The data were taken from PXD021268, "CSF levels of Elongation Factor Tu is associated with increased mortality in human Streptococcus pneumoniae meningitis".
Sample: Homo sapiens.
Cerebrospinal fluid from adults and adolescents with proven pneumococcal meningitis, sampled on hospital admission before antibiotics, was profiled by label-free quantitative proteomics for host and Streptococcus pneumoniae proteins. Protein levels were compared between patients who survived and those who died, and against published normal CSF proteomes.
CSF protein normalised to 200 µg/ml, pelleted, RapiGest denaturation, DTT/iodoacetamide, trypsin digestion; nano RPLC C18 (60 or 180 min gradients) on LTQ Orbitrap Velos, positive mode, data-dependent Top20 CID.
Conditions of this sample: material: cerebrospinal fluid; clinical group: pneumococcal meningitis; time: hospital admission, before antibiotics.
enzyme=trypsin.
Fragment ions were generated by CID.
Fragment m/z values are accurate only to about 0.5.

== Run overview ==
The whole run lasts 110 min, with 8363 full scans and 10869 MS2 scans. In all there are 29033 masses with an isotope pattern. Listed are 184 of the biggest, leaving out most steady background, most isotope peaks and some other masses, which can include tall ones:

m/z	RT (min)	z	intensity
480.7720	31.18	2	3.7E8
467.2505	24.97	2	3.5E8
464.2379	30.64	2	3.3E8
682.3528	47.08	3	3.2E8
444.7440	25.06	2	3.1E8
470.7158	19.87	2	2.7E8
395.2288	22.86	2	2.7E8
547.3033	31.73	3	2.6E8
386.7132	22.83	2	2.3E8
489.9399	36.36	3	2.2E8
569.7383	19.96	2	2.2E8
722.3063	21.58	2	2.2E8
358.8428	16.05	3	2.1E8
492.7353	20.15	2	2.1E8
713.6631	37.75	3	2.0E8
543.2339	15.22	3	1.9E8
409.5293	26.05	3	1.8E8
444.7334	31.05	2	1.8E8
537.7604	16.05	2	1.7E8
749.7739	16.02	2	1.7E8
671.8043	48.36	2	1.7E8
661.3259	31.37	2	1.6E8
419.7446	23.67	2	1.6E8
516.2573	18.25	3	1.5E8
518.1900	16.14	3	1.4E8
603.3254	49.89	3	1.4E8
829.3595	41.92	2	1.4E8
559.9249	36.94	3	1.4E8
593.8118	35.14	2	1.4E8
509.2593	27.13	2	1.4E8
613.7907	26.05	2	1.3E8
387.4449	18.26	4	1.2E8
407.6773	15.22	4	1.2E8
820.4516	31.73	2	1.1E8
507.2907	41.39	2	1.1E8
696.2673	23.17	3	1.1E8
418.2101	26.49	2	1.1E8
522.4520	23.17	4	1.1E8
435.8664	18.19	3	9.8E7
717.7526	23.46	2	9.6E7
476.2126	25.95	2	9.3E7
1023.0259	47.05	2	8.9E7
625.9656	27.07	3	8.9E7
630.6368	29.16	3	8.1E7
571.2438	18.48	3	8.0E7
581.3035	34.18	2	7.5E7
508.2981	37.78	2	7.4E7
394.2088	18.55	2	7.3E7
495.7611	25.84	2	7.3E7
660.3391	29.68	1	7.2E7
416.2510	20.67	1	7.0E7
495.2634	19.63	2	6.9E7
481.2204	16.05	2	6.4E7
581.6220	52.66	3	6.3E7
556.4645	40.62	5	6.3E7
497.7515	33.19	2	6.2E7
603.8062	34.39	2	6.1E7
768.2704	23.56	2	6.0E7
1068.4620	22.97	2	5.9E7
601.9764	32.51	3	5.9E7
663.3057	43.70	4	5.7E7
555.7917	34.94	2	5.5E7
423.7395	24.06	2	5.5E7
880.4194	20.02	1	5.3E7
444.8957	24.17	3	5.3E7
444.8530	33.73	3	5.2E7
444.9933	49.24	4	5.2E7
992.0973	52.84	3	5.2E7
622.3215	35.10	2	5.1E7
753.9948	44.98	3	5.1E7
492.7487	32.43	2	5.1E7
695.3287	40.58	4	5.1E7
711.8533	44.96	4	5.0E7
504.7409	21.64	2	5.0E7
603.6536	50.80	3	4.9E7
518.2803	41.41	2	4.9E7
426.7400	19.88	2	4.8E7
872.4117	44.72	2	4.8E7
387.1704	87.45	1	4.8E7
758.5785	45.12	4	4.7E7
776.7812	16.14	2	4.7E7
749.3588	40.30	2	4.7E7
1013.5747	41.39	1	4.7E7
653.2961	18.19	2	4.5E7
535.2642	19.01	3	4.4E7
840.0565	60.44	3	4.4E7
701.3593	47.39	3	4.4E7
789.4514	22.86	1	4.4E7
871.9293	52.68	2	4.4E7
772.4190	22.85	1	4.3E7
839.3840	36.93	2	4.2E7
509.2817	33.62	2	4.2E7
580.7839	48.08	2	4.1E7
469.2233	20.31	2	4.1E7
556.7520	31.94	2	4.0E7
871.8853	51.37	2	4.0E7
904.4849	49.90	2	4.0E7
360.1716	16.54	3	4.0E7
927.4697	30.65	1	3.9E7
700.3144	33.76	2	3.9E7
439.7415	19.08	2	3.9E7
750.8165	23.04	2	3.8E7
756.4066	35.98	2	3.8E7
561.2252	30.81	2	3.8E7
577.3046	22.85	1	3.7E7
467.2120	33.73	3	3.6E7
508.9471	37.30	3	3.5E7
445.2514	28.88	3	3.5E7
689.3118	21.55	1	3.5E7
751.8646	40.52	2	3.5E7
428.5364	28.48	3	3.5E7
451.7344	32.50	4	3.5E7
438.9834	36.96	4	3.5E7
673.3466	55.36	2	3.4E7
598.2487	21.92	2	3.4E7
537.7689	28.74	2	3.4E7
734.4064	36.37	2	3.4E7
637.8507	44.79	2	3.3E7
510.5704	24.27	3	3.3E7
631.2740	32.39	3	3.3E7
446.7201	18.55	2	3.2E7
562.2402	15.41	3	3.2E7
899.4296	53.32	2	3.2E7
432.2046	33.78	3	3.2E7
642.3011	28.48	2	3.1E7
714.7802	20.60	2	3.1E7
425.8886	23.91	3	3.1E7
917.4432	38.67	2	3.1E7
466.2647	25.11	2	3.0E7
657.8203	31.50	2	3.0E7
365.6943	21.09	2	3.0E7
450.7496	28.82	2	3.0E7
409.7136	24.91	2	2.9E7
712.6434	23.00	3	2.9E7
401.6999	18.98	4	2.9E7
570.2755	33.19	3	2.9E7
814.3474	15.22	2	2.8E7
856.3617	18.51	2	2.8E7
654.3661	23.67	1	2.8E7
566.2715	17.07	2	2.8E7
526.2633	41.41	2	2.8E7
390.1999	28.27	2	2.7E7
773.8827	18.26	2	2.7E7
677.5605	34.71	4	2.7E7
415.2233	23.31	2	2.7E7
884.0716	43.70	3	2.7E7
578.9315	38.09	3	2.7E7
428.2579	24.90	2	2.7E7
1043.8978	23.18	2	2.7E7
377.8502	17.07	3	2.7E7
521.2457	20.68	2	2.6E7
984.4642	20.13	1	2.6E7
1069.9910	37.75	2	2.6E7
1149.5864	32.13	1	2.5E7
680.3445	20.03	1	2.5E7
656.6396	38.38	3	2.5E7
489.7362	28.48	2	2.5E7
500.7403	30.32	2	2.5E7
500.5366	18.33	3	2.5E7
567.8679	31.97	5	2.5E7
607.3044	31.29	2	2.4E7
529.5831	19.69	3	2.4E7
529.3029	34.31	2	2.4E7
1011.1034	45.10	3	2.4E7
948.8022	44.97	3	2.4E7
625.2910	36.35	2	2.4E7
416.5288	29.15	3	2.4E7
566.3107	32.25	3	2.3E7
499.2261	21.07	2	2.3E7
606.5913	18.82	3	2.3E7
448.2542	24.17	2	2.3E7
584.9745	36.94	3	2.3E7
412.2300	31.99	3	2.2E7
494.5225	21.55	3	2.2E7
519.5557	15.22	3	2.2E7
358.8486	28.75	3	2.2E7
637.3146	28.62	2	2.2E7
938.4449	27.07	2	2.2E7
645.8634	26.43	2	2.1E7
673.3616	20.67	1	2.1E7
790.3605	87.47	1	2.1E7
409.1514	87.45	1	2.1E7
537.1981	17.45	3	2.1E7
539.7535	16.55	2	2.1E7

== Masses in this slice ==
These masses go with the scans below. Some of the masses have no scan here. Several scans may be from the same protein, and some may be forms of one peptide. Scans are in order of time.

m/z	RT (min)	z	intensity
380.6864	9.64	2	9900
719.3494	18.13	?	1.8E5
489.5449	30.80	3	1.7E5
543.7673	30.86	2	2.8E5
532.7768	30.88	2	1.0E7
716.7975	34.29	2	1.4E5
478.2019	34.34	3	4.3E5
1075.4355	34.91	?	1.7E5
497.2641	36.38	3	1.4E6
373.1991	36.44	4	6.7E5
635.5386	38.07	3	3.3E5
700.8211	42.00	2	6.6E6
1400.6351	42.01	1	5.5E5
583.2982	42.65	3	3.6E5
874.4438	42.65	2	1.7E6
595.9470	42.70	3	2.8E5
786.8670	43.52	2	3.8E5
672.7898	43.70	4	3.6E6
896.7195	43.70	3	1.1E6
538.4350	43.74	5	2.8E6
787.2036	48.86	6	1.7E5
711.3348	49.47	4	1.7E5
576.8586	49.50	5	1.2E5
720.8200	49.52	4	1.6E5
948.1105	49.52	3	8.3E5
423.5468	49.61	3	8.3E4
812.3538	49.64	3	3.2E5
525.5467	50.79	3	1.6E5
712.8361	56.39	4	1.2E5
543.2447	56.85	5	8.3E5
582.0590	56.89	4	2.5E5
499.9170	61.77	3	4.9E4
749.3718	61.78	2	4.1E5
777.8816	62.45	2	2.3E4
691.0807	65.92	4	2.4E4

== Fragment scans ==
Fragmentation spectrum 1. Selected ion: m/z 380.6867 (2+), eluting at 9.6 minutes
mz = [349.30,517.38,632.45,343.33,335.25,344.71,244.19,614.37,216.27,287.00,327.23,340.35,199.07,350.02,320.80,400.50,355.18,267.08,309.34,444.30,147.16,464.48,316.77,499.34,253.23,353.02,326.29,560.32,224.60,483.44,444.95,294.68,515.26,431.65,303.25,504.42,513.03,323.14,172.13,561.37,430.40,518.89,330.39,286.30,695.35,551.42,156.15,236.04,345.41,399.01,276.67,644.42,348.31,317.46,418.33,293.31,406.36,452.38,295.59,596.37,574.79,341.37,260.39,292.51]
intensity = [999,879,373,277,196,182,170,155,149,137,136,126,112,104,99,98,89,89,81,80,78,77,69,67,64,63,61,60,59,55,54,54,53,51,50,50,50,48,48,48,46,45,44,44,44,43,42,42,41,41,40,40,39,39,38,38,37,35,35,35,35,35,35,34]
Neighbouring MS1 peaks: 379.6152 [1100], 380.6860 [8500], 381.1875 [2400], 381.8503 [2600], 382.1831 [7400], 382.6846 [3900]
Best match: GEGVSSPK (good)
Fragment assignments: 147.16 is y1; 216.27 is a3; 244.19 is b3 or y2; 343.33 is b4; 418.33 is y4; 430.40 is b5; 517.38 is y5; 596.37 is b7-H2O; 614.37 is b7

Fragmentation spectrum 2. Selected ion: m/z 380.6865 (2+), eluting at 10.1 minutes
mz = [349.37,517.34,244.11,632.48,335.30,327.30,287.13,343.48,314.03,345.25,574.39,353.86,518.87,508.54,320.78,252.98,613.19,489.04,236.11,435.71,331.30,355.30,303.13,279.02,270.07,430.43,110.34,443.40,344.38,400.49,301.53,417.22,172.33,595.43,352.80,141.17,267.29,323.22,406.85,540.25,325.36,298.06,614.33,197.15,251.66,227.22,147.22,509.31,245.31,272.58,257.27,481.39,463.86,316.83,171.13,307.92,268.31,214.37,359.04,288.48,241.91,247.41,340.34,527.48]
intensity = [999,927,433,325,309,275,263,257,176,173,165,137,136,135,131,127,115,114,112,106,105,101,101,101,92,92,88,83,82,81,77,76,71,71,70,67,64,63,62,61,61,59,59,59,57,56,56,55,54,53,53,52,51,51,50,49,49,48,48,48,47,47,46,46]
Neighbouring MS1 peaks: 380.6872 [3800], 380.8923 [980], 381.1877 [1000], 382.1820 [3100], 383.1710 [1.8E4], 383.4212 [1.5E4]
Same precursor as scan 1 and at about the same time. The peaks in common include scan 1's b5, y1 and y5.
Best match: GEGVSSPK (good)
Fragment assignments: 147.22 is y1; 244.11 is b3 or y2; 325.36 is b4-H2O; 331.30 is y3; 430.43 is b5; 517.34 is y5; 574.39 is y6

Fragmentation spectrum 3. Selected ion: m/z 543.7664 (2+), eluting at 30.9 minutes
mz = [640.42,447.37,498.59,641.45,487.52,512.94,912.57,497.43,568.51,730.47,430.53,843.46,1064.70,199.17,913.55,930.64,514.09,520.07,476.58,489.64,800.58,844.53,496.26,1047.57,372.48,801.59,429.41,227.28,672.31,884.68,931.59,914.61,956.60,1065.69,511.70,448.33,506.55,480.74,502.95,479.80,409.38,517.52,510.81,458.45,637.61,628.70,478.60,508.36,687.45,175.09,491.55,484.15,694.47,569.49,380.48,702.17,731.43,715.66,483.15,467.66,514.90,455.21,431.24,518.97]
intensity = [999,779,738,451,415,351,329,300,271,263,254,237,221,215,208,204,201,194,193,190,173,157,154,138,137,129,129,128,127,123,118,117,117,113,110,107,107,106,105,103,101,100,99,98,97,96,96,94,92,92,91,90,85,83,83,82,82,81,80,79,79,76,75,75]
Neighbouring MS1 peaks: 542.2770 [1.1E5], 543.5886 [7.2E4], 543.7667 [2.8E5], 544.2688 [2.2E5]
Best match: LLIYDASNR, carrying a sodium ion in place of a proton (+21.982 Da) at an undetermined site (good)
Fragment assignments: 175.09 is y1; 199.17 is a2; 227.28 is b2; 447.37 is y4; 448.33 is y4 isotope; 487.52 is y8++; 640.42 is b5; 641.45 is b5 isotope; 843.46 is y7-NH3; 844.53 is y7-NH3 isotope; 912.57 is b8; 913.55 is b8 isotope

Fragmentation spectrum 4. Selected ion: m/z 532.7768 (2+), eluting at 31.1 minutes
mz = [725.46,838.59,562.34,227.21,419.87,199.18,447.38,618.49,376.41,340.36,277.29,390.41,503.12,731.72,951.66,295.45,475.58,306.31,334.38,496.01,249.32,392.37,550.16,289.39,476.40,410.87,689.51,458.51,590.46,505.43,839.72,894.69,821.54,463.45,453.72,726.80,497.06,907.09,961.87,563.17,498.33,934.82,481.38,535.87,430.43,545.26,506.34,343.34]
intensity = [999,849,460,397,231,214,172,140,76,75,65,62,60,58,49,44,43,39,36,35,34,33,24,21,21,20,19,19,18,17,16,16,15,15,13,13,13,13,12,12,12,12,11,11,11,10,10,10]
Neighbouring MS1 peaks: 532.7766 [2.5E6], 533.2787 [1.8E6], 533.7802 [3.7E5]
Relative to scan 3, this peptide measures about 21.98 Da lighter. Recurring here: that scan's b2 and y4. Shifted by that mass: scan 3's b5 to 618.49.
Best match: LLIYDASNR (firm)
Fragment assignments: 199.18 is a2; 227.21 is b2; 289.39 is y2; 340.36 is b3; 376.41 is y3; 410.87 is y7-H2O++; 419.87 is y7++; 447.38 is y4; 562.34 is y5; 563.17 is y5 isotope; 618.49 is b5; 689.51 is b6; 725.46 is y6; 838.59 is y7; 839.72 is y7 isotope; 951.66 is y8

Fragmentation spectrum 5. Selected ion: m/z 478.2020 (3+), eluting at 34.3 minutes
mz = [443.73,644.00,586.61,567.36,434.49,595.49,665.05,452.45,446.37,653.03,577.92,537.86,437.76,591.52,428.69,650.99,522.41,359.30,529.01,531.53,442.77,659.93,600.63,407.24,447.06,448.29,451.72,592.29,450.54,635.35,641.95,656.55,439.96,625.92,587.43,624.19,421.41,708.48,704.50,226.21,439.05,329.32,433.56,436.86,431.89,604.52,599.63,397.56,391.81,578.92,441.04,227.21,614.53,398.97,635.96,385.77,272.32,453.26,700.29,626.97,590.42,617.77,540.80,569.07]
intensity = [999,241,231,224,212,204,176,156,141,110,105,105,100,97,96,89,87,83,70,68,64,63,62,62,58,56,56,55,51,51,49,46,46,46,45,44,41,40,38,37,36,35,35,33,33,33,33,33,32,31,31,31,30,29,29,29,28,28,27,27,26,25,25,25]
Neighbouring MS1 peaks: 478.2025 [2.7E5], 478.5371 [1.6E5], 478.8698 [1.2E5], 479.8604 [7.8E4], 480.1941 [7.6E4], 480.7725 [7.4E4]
Best match: NEDSLVFVQTDK and a calcium ion in place of two protons (+37.947 Da), position not fixed by the fragments (good)
Fragment assignments: 359.30 is b3; 437.76 is y7++; 443.73 is b8-H2O++; 446.37 is b4; 537.86 is y9++; 567.36 is b10++; 586.61 is y10-H2O++; 595.49 is y10++; 644.00 is b11++; 650.99 is y11-H2O++

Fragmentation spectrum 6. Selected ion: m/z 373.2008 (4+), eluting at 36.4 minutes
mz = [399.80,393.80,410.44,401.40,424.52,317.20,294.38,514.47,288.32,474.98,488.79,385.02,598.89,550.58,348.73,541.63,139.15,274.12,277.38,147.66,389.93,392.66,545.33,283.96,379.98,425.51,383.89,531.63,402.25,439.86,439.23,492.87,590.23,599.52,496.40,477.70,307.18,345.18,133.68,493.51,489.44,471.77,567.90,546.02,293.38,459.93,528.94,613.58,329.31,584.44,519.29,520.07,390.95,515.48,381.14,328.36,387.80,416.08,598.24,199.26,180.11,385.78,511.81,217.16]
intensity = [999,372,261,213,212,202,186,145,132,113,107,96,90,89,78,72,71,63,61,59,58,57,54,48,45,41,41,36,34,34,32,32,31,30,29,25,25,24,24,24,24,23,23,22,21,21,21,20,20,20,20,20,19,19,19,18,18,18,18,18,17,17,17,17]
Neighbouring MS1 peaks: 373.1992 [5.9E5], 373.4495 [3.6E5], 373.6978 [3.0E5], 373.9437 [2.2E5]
Best match: RHPDYSVVLLLR and a sodium ion in place of a proton (+21.982 Da), position not fixed by the fragments (good)
Fragment assignments: 288.32 is y2; 294.38 is b2; 399.80 is y7++; 401.40 is y3; 402.25 is y3 isotope; 488.79 is b8++; 514.47 is y4; 515.48 is y4 isotope; 550.58 is y9++; 598.89 is y10++; 613.58 is y5

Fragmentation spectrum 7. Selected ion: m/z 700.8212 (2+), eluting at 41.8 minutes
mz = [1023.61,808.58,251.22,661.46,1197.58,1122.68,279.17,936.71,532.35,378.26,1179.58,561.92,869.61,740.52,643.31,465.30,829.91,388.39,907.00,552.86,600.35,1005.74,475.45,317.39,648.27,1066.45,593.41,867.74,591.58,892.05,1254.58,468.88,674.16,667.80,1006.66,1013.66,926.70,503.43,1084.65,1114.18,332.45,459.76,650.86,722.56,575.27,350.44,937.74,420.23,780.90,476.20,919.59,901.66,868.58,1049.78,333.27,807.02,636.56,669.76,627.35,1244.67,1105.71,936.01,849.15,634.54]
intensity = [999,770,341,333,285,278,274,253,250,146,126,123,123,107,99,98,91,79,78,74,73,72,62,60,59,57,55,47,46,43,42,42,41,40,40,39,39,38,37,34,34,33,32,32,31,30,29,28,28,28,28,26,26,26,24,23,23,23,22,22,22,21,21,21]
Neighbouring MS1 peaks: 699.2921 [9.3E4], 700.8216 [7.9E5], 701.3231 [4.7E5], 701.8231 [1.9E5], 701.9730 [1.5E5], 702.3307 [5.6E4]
Best match: DYVSQFEGSALGK (firm)
Fragment assignments: 251.22 is a2; 279.17 is b2; 317.39 is y3; 378.26 is b3; 388.39 is y4; 465.30 is b4; 468.88 is y9++; 475.45 is y5; 532.35 is y6; 561.92 is y11++; 575.27 is b5-H2O; 593.41 is b5; 643.31 is y12++ or y7-H2O; 661.46 is y7; 722.56 is b6-H2O; 740.52 is b6; 808.58 is y8; 869.61 is b7; 919.59 is y9-NH3; 936.71 is y9; 937.74 is y9 isotope; 1005.74 is y10-H2O; 1013.66 is b9; 1023.61 is y10; 1066.45 is b10-H2O; 1084.65 is b10; 1105.71 is y11-NH3; 1122.68 is y11; 1179.58 is b11-H2O; 1197.58 is b11; 1254.58 is b12

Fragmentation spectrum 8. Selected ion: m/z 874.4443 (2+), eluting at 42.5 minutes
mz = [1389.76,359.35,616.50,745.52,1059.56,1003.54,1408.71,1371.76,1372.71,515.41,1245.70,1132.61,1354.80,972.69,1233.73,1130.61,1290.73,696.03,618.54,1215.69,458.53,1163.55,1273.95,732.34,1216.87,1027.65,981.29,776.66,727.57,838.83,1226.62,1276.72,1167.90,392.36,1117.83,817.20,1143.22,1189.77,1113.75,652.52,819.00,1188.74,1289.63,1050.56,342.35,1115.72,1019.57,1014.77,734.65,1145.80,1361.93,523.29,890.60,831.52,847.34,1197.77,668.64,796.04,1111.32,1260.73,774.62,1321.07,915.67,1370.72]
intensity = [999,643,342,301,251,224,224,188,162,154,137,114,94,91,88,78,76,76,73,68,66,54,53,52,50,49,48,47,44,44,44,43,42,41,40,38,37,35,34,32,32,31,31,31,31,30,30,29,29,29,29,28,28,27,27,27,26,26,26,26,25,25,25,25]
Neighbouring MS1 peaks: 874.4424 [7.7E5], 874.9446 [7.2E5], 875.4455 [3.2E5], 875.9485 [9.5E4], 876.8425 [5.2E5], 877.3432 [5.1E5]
Best match: LLIYDASNLETGVPSR (firm)
Fragment assignments: 342.35 is y3-NH3; 359.35 is y3; 458.53 is y4; 515.41 is y5; 616.50 is y6; 618.54 is b5; 745.52 is y7; 776.66 is b7; 890.60 is b8; 972.69 is y9; 1003.54 is b9; 1059.56 is y10; 1115.72 is b10-NH3; 1130.61 is y11; 1132.61 is b10; 1215.69 is b11-H2O; 1216.87 is b11-H2O isotope; 1233.73 is b11; 1245.70 is y12; 1290.73 is b12; 1371.76 is b13-H2O; 1372.71 is b13-H2O isotope; 1389.76 is b13; 1408.71 is y13

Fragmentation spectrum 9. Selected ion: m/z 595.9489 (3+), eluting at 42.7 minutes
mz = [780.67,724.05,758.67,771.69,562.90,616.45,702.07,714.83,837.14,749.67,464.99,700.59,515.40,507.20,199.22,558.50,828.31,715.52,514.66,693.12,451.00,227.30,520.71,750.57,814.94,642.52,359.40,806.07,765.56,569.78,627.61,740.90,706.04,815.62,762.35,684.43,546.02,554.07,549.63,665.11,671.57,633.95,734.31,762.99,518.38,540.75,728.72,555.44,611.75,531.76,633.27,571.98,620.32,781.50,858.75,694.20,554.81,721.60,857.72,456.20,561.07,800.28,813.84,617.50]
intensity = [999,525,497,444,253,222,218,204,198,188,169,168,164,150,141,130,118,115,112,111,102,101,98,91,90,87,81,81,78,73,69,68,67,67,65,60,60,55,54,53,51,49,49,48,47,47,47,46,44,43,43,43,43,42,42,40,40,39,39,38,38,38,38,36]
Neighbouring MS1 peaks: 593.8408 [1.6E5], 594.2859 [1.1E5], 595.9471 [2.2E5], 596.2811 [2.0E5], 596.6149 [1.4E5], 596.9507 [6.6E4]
Compared with scan 8, this peptide measures about 37.95 Da heavier. Shared peaks include scan 8's y3, y5 and y6.
Best match: LLIYDASNLETGVPSR with a calcium ion in place of two protons (+37.947 Da) (unlocalised) (good)
Fragment assignments: 199.22 is a2; 227.30 is b2; 359.40 is y3; 464.99 is b8++; 515.40 is y5; 616.45 is y6; 617.50 is y6 isotope; 642.52 is y12++; 714.83 is b13++ or y13-H2O++; 724.05 is y13++; 762.99 is b14++; 771.69 is y14-H2O++; 780.67 is y14++; 837.14 is y15++

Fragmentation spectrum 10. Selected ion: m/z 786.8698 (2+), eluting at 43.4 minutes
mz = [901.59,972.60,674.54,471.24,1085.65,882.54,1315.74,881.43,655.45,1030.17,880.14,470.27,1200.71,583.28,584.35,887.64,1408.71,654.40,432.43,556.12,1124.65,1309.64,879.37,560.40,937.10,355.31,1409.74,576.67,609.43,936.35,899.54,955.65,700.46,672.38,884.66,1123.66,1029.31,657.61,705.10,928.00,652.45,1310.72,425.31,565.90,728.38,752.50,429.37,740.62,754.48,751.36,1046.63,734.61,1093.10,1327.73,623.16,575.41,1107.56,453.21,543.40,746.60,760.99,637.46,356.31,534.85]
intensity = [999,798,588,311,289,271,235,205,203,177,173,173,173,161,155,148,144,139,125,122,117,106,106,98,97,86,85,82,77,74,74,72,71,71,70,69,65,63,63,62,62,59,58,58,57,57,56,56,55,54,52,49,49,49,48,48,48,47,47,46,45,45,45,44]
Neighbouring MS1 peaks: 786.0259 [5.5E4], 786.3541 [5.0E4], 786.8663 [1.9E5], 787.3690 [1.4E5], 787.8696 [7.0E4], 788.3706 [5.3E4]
Best match: QEDDLANINQWVK (firm)
Fragment assignments: 355.31 is b3-H2O; 432.43 is y3; 470.27 is b4-H2O; 471.24 is b4-NH3; 560.40 is y4; 583.28 is b5-H2O; 654.40 is b6-H2O; 672.38 is b6; 674.54 is y5; 881.43 is b8-H2O; 882.54 is b8-NH3; 899.54 is b8; 901.59 is y7; 955.65 is y8-NH3; 972.60 is y8; 1085.65 is y9; 1123.66 is b10-H2O; 1124.65 is b10-NH3; 1200.71 is y10; 1309.64 is b11-H2O; 1315.74 is y11; 1327.73 is b11; 1408.71 is b12-H2O

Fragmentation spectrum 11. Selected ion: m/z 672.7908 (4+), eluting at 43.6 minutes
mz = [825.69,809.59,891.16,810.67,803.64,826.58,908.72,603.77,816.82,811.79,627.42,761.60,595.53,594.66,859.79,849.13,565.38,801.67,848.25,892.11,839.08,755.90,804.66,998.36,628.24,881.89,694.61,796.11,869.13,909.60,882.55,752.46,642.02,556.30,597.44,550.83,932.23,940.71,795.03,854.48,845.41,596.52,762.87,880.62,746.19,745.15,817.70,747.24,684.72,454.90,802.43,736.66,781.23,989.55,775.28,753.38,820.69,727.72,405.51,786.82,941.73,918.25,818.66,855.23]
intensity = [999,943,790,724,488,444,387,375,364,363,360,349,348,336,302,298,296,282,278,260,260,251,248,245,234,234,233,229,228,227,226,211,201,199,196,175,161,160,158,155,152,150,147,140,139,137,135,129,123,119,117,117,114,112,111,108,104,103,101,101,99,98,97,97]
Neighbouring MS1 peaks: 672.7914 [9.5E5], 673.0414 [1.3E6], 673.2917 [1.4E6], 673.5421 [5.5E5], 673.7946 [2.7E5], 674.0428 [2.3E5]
Best match: not identified

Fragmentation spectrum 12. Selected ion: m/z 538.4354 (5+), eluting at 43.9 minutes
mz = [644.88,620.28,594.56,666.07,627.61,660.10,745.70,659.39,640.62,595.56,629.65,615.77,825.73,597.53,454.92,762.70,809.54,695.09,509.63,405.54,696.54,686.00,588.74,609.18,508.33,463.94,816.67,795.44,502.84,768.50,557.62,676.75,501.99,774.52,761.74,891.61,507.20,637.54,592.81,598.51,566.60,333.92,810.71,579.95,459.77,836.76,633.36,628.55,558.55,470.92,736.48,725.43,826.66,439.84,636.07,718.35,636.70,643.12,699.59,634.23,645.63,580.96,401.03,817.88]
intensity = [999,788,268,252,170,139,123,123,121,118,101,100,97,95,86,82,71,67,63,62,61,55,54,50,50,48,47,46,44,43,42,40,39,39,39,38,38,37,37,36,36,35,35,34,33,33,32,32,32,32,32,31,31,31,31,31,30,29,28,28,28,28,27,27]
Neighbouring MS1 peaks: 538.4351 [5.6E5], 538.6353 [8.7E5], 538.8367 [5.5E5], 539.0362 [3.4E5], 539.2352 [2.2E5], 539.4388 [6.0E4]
Best match: LVRPEVDVMC[+57.0215]TAFHDNEETFLK + a calcium ion in place of two protons (+37.947 Da) (site open) (good)
Fragment assignments: 454.92 is b8++; 508.33 is y4; 594.56 is y14+++; 620.28 is y5-NH3; 627.61 is y15+++; 637.54 is y5; 659.39 is y10++; 666.07 is y16+++; 745.70 is y12++; 809.54 is b7; 810.71 is b7 isotope; 825.73 is y13++

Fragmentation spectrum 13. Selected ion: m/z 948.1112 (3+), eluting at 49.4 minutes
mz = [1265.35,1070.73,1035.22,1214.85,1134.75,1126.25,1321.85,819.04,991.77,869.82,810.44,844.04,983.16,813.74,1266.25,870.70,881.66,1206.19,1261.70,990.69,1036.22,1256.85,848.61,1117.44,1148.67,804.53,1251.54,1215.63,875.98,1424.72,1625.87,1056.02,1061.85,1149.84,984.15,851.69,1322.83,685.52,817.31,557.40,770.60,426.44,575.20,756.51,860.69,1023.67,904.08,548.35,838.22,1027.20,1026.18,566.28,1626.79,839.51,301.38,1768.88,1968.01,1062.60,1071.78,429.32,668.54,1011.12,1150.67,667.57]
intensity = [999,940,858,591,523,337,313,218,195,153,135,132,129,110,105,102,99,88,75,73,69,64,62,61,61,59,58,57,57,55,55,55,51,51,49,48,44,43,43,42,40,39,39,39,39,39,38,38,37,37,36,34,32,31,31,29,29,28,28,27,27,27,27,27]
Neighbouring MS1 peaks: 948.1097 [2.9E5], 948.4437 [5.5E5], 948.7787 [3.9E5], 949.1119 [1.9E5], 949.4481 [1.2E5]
Best match: VTITC[+57.0215]QASQDISNYLNWYQQKPGK (firm)
Fragment assignments: 301.38 is y3; 429.32 is y4; 667.57 is y6-H2O; 668.54 is y6-NH3; 756.51 is b7-H2O; 810.44 is y20+++; 813.74 is y13++; 844.04 is y21+++; 848.61 is y7; 869.82 is y14++; 881.66 is y22+++; 991.77 is y16++; 1026.18 is y17-H2O++; 1035.22 is y17++; 1070.73 is y18++; 1134.75 is y19++; 1148.67 is y9; 1149.84 is y9 isotope; 1214.85 is y20++; 1261.70 is y10; 1265.35 is y21++; 1321.85 is y22++; 1424.72 is y11; 1625.87 is y13; 1626.79 is y13 isotope

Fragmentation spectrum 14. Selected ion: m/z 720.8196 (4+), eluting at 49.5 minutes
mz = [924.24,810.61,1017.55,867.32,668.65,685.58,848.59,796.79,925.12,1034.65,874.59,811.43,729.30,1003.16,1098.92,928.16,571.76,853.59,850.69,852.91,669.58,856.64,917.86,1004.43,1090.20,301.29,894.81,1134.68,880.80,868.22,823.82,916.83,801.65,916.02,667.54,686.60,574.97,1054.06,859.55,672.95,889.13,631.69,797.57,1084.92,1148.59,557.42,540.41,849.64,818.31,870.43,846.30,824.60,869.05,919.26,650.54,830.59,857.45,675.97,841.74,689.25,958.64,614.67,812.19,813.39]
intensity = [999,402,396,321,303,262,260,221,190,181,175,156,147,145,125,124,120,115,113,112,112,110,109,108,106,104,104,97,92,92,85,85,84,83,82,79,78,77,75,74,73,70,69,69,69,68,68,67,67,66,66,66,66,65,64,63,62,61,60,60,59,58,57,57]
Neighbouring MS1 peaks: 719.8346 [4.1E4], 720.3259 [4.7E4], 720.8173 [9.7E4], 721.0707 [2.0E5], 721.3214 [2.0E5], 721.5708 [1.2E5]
Compared with scan 13, this peptide measures about 37.94 Da heavier. The peaks in common include scan 13's y3, y7 and y9. Shifted by that mass, divided by the ion's charge: that scan's y17++ to 1054.06, y21+++ to 856.64.
Best match: VTITC[+57.0215]QASQDISNYLNWYQQKPGK with a calcium ion in place of two protons (+37.947 Da) (unlocalised) (good)
Fragment assignments: 301.29 is y3; 540.41 is y5-NH3; 667.54 is y6-H2O; 685.58 is y6; 686.60 is y6 isotope; 729.30 is b13++; 801.65 is b14-H2O++; 810.61 is b14++; 830.59 is y7-H2O; 848.59 is y7; 849.64 is y7 isotope; 856.64 is y21+++; 867.32 is b15++; 924.24 is b16++; 928.16 is y23+++; 1034.65 is y8; 1054.06 is y17++; 1098.92 is b18++; 1148.59 is y9

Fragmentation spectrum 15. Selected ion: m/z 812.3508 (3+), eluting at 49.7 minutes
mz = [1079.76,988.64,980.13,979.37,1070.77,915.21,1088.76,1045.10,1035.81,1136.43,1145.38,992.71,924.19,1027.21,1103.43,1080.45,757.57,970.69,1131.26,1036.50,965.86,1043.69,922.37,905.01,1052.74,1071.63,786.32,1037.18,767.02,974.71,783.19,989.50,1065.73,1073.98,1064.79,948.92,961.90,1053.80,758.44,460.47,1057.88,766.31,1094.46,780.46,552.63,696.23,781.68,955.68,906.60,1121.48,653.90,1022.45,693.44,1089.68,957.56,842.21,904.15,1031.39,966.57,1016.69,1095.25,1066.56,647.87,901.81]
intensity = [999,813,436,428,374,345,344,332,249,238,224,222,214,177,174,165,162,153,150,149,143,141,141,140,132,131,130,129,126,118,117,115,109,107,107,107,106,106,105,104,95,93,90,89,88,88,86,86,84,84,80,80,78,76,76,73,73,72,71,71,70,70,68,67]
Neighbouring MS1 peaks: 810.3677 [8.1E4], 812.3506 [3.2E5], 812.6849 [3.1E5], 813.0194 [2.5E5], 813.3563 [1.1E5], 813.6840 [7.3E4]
Best match: ETTFNSLLC[+57.0215]PSGGEVSEELSLK + a calcium ion in place of two protons (+37.947 Da) (site open) (tentative)
Fragment assignments: 460.47 is y4; 766.31 is b14++; 906.60 is b8; 915.21 is b17-H2O++; 924.19 is b17++; 979.37 is y18++ or b18-H2O++; 988.64 is b18++; 1045.10 is b19++; 1052.74 is y19++; 1079.76 is b20-H2O++; 1088.76 is b20++

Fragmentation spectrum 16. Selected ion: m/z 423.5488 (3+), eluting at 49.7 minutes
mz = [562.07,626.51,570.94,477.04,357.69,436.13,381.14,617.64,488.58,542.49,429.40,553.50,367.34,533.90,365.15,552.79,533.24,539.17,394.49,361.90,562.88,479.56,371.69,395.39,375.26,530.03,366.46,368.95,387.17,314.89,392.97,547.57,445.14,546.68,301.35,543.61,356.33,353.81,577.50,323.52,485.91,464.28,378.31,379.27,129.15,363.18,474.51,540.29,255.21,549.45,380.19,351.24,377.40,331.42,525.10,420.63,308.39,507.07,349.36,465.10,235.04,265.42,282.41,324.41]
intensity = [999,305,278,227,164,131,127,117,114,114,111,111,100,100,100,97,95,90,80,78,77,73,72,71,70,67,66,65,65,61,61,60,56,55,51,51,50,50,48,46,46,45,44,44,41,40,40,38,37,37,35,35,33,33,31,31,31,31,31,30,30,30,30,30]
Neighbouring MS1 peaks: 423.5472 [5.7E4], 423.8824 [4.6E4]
Best match: none found

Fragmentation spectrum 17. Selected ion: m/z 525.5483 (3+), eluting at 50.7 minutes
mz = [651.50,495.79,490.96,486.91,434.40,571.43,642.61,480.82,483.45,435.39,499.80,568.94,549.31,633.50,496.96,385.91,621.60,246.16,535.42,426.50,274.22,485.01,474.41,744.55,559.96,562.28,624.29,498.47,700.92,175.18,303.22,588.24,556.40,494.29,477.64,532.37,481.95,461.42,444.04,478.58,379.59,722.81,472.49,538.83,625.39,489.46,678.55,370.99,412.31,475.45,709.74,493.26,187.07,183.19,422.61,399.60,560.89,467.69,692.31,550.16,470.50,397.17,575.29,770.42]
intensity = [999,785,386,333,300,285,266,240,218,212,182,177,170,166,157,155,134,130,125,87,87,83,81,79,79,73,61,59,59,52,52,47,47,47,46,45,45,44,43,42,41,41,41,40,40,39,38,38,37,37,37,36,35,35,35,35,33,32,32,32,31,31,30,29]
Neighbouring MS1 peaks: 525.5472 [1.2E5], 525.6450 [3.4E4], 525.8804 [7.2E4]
Best match: SWFEPLVEDMQR with a potassium ion in place of a proton (+37.956 Da) (unlocalised) (good)
Fragment assignments: 175.18 is y1; 246.16 is a2; 274.22 is b2; 303.22 is y2; 434.40 is y3; 549.31 is y4; 550.16 is y4 isotope; 568.94 is y9-H2O++; 571.43 is b9++; 588.24 is b4; 651.50 is y10++; 744.55 is y11++

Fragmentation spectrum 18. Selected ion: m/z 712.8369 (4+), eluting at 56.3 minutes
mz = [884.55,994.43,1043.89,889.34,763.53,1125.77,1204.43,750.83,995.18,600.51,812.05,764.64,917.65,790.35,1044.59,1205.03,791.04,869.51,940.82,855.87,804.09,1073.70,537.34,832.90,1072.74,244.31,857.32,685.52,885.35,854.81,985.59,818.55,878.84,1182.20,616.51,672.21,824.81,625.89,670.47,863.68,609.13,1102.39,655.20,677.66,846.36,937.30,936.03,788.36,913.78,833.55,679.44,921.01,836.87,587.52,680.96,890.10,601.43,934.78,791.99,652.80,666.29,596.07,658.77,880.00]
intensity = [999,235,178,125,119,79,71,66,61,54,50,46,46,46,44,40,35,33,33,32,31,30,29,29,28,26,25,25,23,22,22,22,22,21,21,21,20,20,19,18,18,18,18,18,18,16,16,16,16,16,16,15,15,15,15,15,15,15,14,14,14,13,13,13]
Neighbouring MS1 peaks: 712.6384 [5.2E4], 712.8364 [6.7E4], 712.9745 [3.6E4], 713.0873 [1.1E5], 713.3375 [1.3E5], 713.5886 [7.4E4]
Best match: VVSMDENFHPLNELIPLVYIQDPK with a calcium ion in place of two protons (+37.947 Da) (unlocalised) (tentative)
Fragment assignments: 244.31 is y2; 600.51 is y5; 601.43 is y5 isotope; 763.53 is y6; 764.64 is y6 isotope; 884.55 is y22+++; 889.34 is b15++; 994.43 is b17++; 1043.89 is b18++; 1072.74 is y9

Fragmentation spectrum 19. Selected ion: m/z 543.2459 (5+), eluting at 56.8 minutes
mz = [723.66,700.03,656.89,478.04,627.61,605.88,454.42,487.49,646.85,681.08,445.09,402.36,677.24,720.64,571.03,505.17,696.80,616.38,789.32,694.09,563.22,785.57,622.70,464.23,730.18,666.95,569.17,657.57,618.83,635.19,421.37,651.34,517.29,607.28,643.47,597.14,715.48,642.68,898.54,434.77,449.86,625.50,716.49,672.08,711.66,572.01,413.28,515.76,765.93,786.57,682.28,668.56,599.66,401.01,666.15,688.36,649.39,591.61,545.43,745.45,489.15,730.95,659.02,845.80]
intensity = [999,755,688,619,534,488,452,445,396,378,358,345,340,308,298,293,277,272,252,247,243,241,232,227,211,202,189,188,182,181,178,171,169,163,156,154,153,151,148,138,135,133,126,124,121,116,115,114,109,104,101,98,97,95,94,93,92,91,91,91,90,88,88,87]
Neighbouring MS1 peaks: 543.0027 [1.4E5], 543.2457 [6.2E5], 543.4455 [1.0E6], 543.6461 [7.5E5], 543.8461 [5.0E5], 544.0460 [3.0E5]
Best match: unassigned

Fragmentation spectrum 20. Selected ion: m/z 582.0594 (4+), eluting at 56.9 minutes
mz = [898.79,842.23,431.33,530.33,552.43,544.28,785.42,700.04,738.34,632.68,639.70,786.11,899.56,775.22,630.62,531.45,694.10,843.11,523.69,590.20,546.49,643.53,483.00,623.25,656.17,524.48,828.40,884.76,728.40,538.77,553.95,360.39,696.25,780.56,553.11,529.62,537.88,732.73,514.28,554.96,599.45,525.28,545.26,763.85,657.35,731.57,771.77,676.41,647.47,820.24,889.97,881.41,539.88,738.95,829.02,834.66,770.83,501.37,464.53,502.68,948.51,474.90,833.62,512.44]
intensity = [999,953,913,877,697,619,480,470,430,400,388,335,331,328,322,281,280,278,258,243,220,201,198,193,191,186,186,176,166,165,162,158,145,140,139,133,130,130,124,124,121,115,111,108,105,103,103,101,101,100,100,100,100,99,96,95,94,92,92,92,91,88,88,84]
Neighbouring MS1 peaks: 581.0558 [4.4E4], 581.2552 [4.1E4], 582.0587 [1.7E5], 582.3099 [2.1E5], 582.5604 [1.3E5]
Best match: not identified

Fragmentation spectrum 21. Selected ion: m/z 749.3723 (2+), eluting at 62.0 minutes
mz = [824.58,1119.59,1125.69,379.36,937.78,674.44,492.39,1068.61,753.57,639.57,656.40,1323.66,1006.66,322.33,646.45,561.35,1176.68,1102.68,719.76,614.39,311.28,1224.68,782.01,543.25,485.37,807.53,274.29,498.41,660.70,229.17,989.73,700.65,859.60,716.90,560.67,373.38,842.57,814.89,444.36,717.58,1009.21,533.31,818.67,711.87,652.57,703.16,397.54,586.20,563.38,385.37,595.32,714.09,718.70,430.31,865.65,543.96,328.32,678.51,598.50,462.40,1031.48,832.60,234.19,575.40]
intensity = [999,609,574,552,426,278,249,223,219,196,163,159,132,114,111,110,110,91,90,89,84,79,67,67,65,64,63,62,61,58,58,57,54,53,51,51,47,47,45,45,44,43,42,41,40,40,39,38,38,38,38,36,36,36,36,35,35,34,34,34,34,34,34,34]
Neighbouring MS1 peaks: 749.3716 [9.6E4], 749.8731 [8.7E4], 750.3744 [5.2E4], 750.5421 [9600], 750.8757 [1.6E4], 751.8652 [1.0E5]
Best match: AAMVGMLANFLGFR (firm)
Fragment assignments: 274.29 is b3; 322.33 is y2; 373.38 is b4; 379.36 is y3; 430.31 is b5; 492.39 is y4; 533.31 is a6; 543.25 is b6-H2O; 561.35 is b6; 563.38 is y10++; 639.57 is y5; 646.45 is a7; 656.40 is b7-H2O; 674.44 is b7; 678.51 is y12++; 714.09 is y13++; 753.57 is y6; 807.53 is y7-NH3; 824.58 is y7; 842.57 is b9-NH3; 859.60 is b9; 937.78 is y8; 1006.66 is b10; 1068.61 is y9; 1102.68 is b11-NH3; 1119.59 is b11; 1125.69 is y10; 1176.68 is b12; 1224.68 is y11; 1323.66 is b13

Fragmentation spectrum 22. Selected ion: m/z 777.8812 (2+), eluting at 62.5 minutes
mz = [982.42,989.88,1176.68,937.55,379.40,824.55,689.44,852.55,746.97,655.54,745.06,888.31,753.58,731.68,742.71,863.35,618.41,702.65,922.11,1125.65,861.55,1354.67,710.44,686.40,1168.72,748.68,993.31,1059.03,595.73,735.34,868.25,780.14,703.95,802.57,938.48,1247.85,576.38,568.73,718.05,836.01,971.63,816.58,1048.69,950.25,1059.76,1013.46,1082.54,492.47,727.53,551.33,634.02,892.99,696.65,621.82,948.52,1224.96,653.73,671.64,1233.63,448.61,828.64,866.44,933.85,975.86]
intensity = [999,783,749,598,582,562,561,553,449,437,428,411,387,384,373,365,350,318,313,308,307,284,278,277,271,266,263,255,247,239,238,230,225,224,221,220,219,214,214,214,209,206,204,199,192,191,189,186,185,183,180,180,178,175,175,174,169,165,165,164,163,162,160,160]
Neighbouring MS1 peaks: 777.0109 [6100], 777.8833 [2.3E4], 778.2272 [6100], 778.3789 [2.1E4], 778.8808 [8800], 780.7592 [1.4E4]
Against scan 21, the neutral mass is about 57.02 Da heavier. The peaks in common include that scan's y3, y4, y6, y7, y8, y10 and y11. Moved by the same mass: that scan's b6 to 618.41, b7 to 731.68, b11 to 1176.68, b12 to 1233.63.
Best match: [+57.0215]-AAMVGMLANFLGFR (tentative) / AAM[+57.0215]VGMLANFLGFR (speculative)
The fragments leave the site open.
Fragment assignments (first sequence): 379.40 is y3; 492.47 is y4; 618.41 is b6; 731.68 is b7; 753.58 is y6; 802.57 is b8; 824.55 is y7; 937.55 is y8; 938.48 is y8 isotope; 1125.65 is y10; 1176.68 is b11; 1224.96 is y11; 1233.63 is b12

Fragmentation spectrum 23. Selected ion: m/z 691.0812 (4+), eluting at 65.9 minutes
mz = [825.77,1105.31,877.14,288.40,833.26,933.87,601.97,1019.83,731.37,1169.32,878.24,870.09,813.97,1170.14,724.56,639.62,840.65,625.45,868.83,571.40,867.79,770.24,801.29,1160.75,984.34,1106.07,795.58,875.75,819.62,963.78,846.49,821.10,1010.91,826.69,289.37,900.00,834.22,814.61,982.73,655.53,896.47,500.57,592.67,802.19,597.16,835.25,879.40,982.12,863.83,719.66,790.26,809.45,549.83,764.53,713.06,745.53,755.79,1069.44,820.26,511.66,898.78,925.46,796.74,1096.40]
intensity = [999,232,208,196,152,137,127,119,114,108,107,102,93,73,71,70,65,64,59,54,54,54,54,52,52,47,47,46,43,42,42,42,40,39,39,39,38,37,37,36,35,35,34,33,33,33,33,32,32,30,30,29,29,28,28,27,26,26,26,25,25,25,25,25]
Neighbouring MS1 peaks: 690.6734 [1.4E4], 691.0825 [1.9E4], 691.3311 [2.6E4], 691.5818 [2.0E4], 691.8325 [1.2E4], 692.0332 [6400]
Best match: HQMDLVATLSQLGLQELFQAPDLR with a calcium ion in place of two protons (+37.947 Da) (unlocalised) (tentative)
Fragment assignments: 288.40 is y2; 500.57 is y4; 571.40 is y5; 625.45 is b5; 713.06 is y12++; 724.56 is b6; 795.58 is b7; 796.74 is b7 isotope; 846.49 is y7; 877.14 is y15++; 896.47 is b8; 933.87 is y16++; 984.34 is y17++; 1019.83 is y18++; 1069.44 is y19++

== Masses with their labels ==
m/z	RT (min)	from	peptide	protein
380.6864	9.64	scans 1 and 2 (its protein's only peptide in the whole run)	GEGVSSPK	VGF (rests on one peptide)
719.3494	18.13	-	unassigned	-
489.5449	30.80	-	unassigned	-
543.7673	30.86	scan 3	LLIYDASNR, carrying a sodium ion in place of a proton (+21.982 Da) at an undetermined site	IGKV3D-11 (or a close relative)
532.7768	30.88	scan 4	LLIYDASNR	IGKV3D-11 (or a close relative)
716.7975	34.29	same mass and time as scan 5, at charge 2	NEDSLVFVQTDK + a calcium ion in place of two protons (+37.947 Da) (site open)	A2M
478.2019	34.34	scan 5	NEDSLVFVQTDK, carrying a calcium ion in place of two protons (+37.947 Da) at an undetermined site	A2M
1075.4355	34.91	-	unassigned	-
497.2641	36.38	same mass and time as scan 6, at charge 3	RHPDYSVVLLLR + a sodium ion in place of a proton (+21.982 Da) (site open)	ALB
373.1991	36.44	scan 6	RHPDYSVVLLLR plus a sodium ion in place of a proton (+21.982 Da), site not determined	ALB
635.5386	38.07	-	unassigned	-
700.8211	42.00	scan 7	DYVSQFEGSALGK	APOA1
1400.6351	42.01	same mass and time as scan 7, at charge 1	DYVSQFEGSALGK	APOA1
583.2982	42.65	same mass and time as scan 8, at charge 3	LLIYDASNLETGVPSR	IGKV1-33
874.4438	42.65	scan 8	LLIYDASNLETGVPSR	IGKV1-33
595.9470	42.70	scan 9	LLIYDASNLETGVPSR, carrying a calcium ion in place of two protons (+37.947 Da) at an undetermined site	IGKV1-33
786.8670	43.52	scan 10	QEDDLANINQWVK	SERPINF2
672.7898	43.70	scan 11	unassigned	-
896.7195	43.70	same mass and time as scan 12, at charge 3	LVRPEVDVMC[+57.0215]TAFHDNEETFLK with a calcium ion in place of two protons (+37.947 Da) (unlocalised)	ALB
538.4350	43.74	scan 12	LVRPEVDVMC[+57.0215]TAFHDNEETFLK with a calcium ion in place of two protons (+37.947 Da); the site is not settled	ALB
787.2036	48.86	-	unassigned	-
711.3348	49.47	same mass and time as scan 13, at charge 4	VTITC[+57.0215]QASQDISNYLNWYQQKPGK	IGKV1-33
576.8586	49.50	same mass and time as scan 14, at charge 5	VTITC[+57.0215]QASQDISNYLNWYQQKPGK and a calcium ion in place of two protons (+37.947 Da), position not fixed by the fragments	IGKV1-33
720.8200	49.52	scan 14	VTITC[+57.0215]QASQDISNYLNWYQQKPGK with a calcium ion in place of two protons (+37.947 Da) (unlocalised)	IGKV1-33
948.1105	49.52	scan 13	VTITC[+57.0215]QASQDISNYLNWYQQKPGK	IGKV1-33
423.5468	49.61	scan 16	unassigned	-
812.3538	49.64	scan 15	ETTFNSLLC[+57.0215]PSGGEVSEELSLK with a calcium ion in place of two protons (+37.947 Da) (unlocalised) (only a guess)	A2M, if the peptide is right
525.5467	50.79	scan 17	SWFEPLVEDMQR and a potassium ion in place of a proton (+37.956 Da), position not fixed by the fragments	APOE
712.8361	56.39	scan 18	VVSMDENFHPLNELIPLVYIQDPK and a calcium ion in place of two protons (+37.947 Da), position not fixed by the fragments (only a guess)	A2M, if the peptide is right
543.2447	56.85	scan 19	unassigned	-
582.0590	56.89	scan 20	unassigned	-
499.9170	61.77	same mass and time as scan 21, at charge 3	AAMVGMLANFLGFR	AGT
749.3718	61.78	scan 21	AAMVGMLANFLGFR	AGT
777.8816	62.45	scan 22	[+57.0215]-AAMVGMLANFLGFR (uncertain)	AGT, if the peptide is right
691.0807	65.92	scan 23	HQMDLVATLSQLGLQELFQAPDLR with a calcium ion in place of two protons (+37.947 Da) (unlocalised) (only a guess)	SERPINF2, if the peptide is right

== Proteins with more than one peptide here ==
- Scans 6 and 12: 2 peptides of Albumin (ALB, P02768). These scans cover residues 139-160 and 361-372 of its 609 residues.
- Scans 8, 9, 13 and 14: 2 peptides of Immunoglobulin kappa variable 1-33 (IGKV1-33, P01594). These scans cover residues 41-64 and 68-83 of its 117 residues.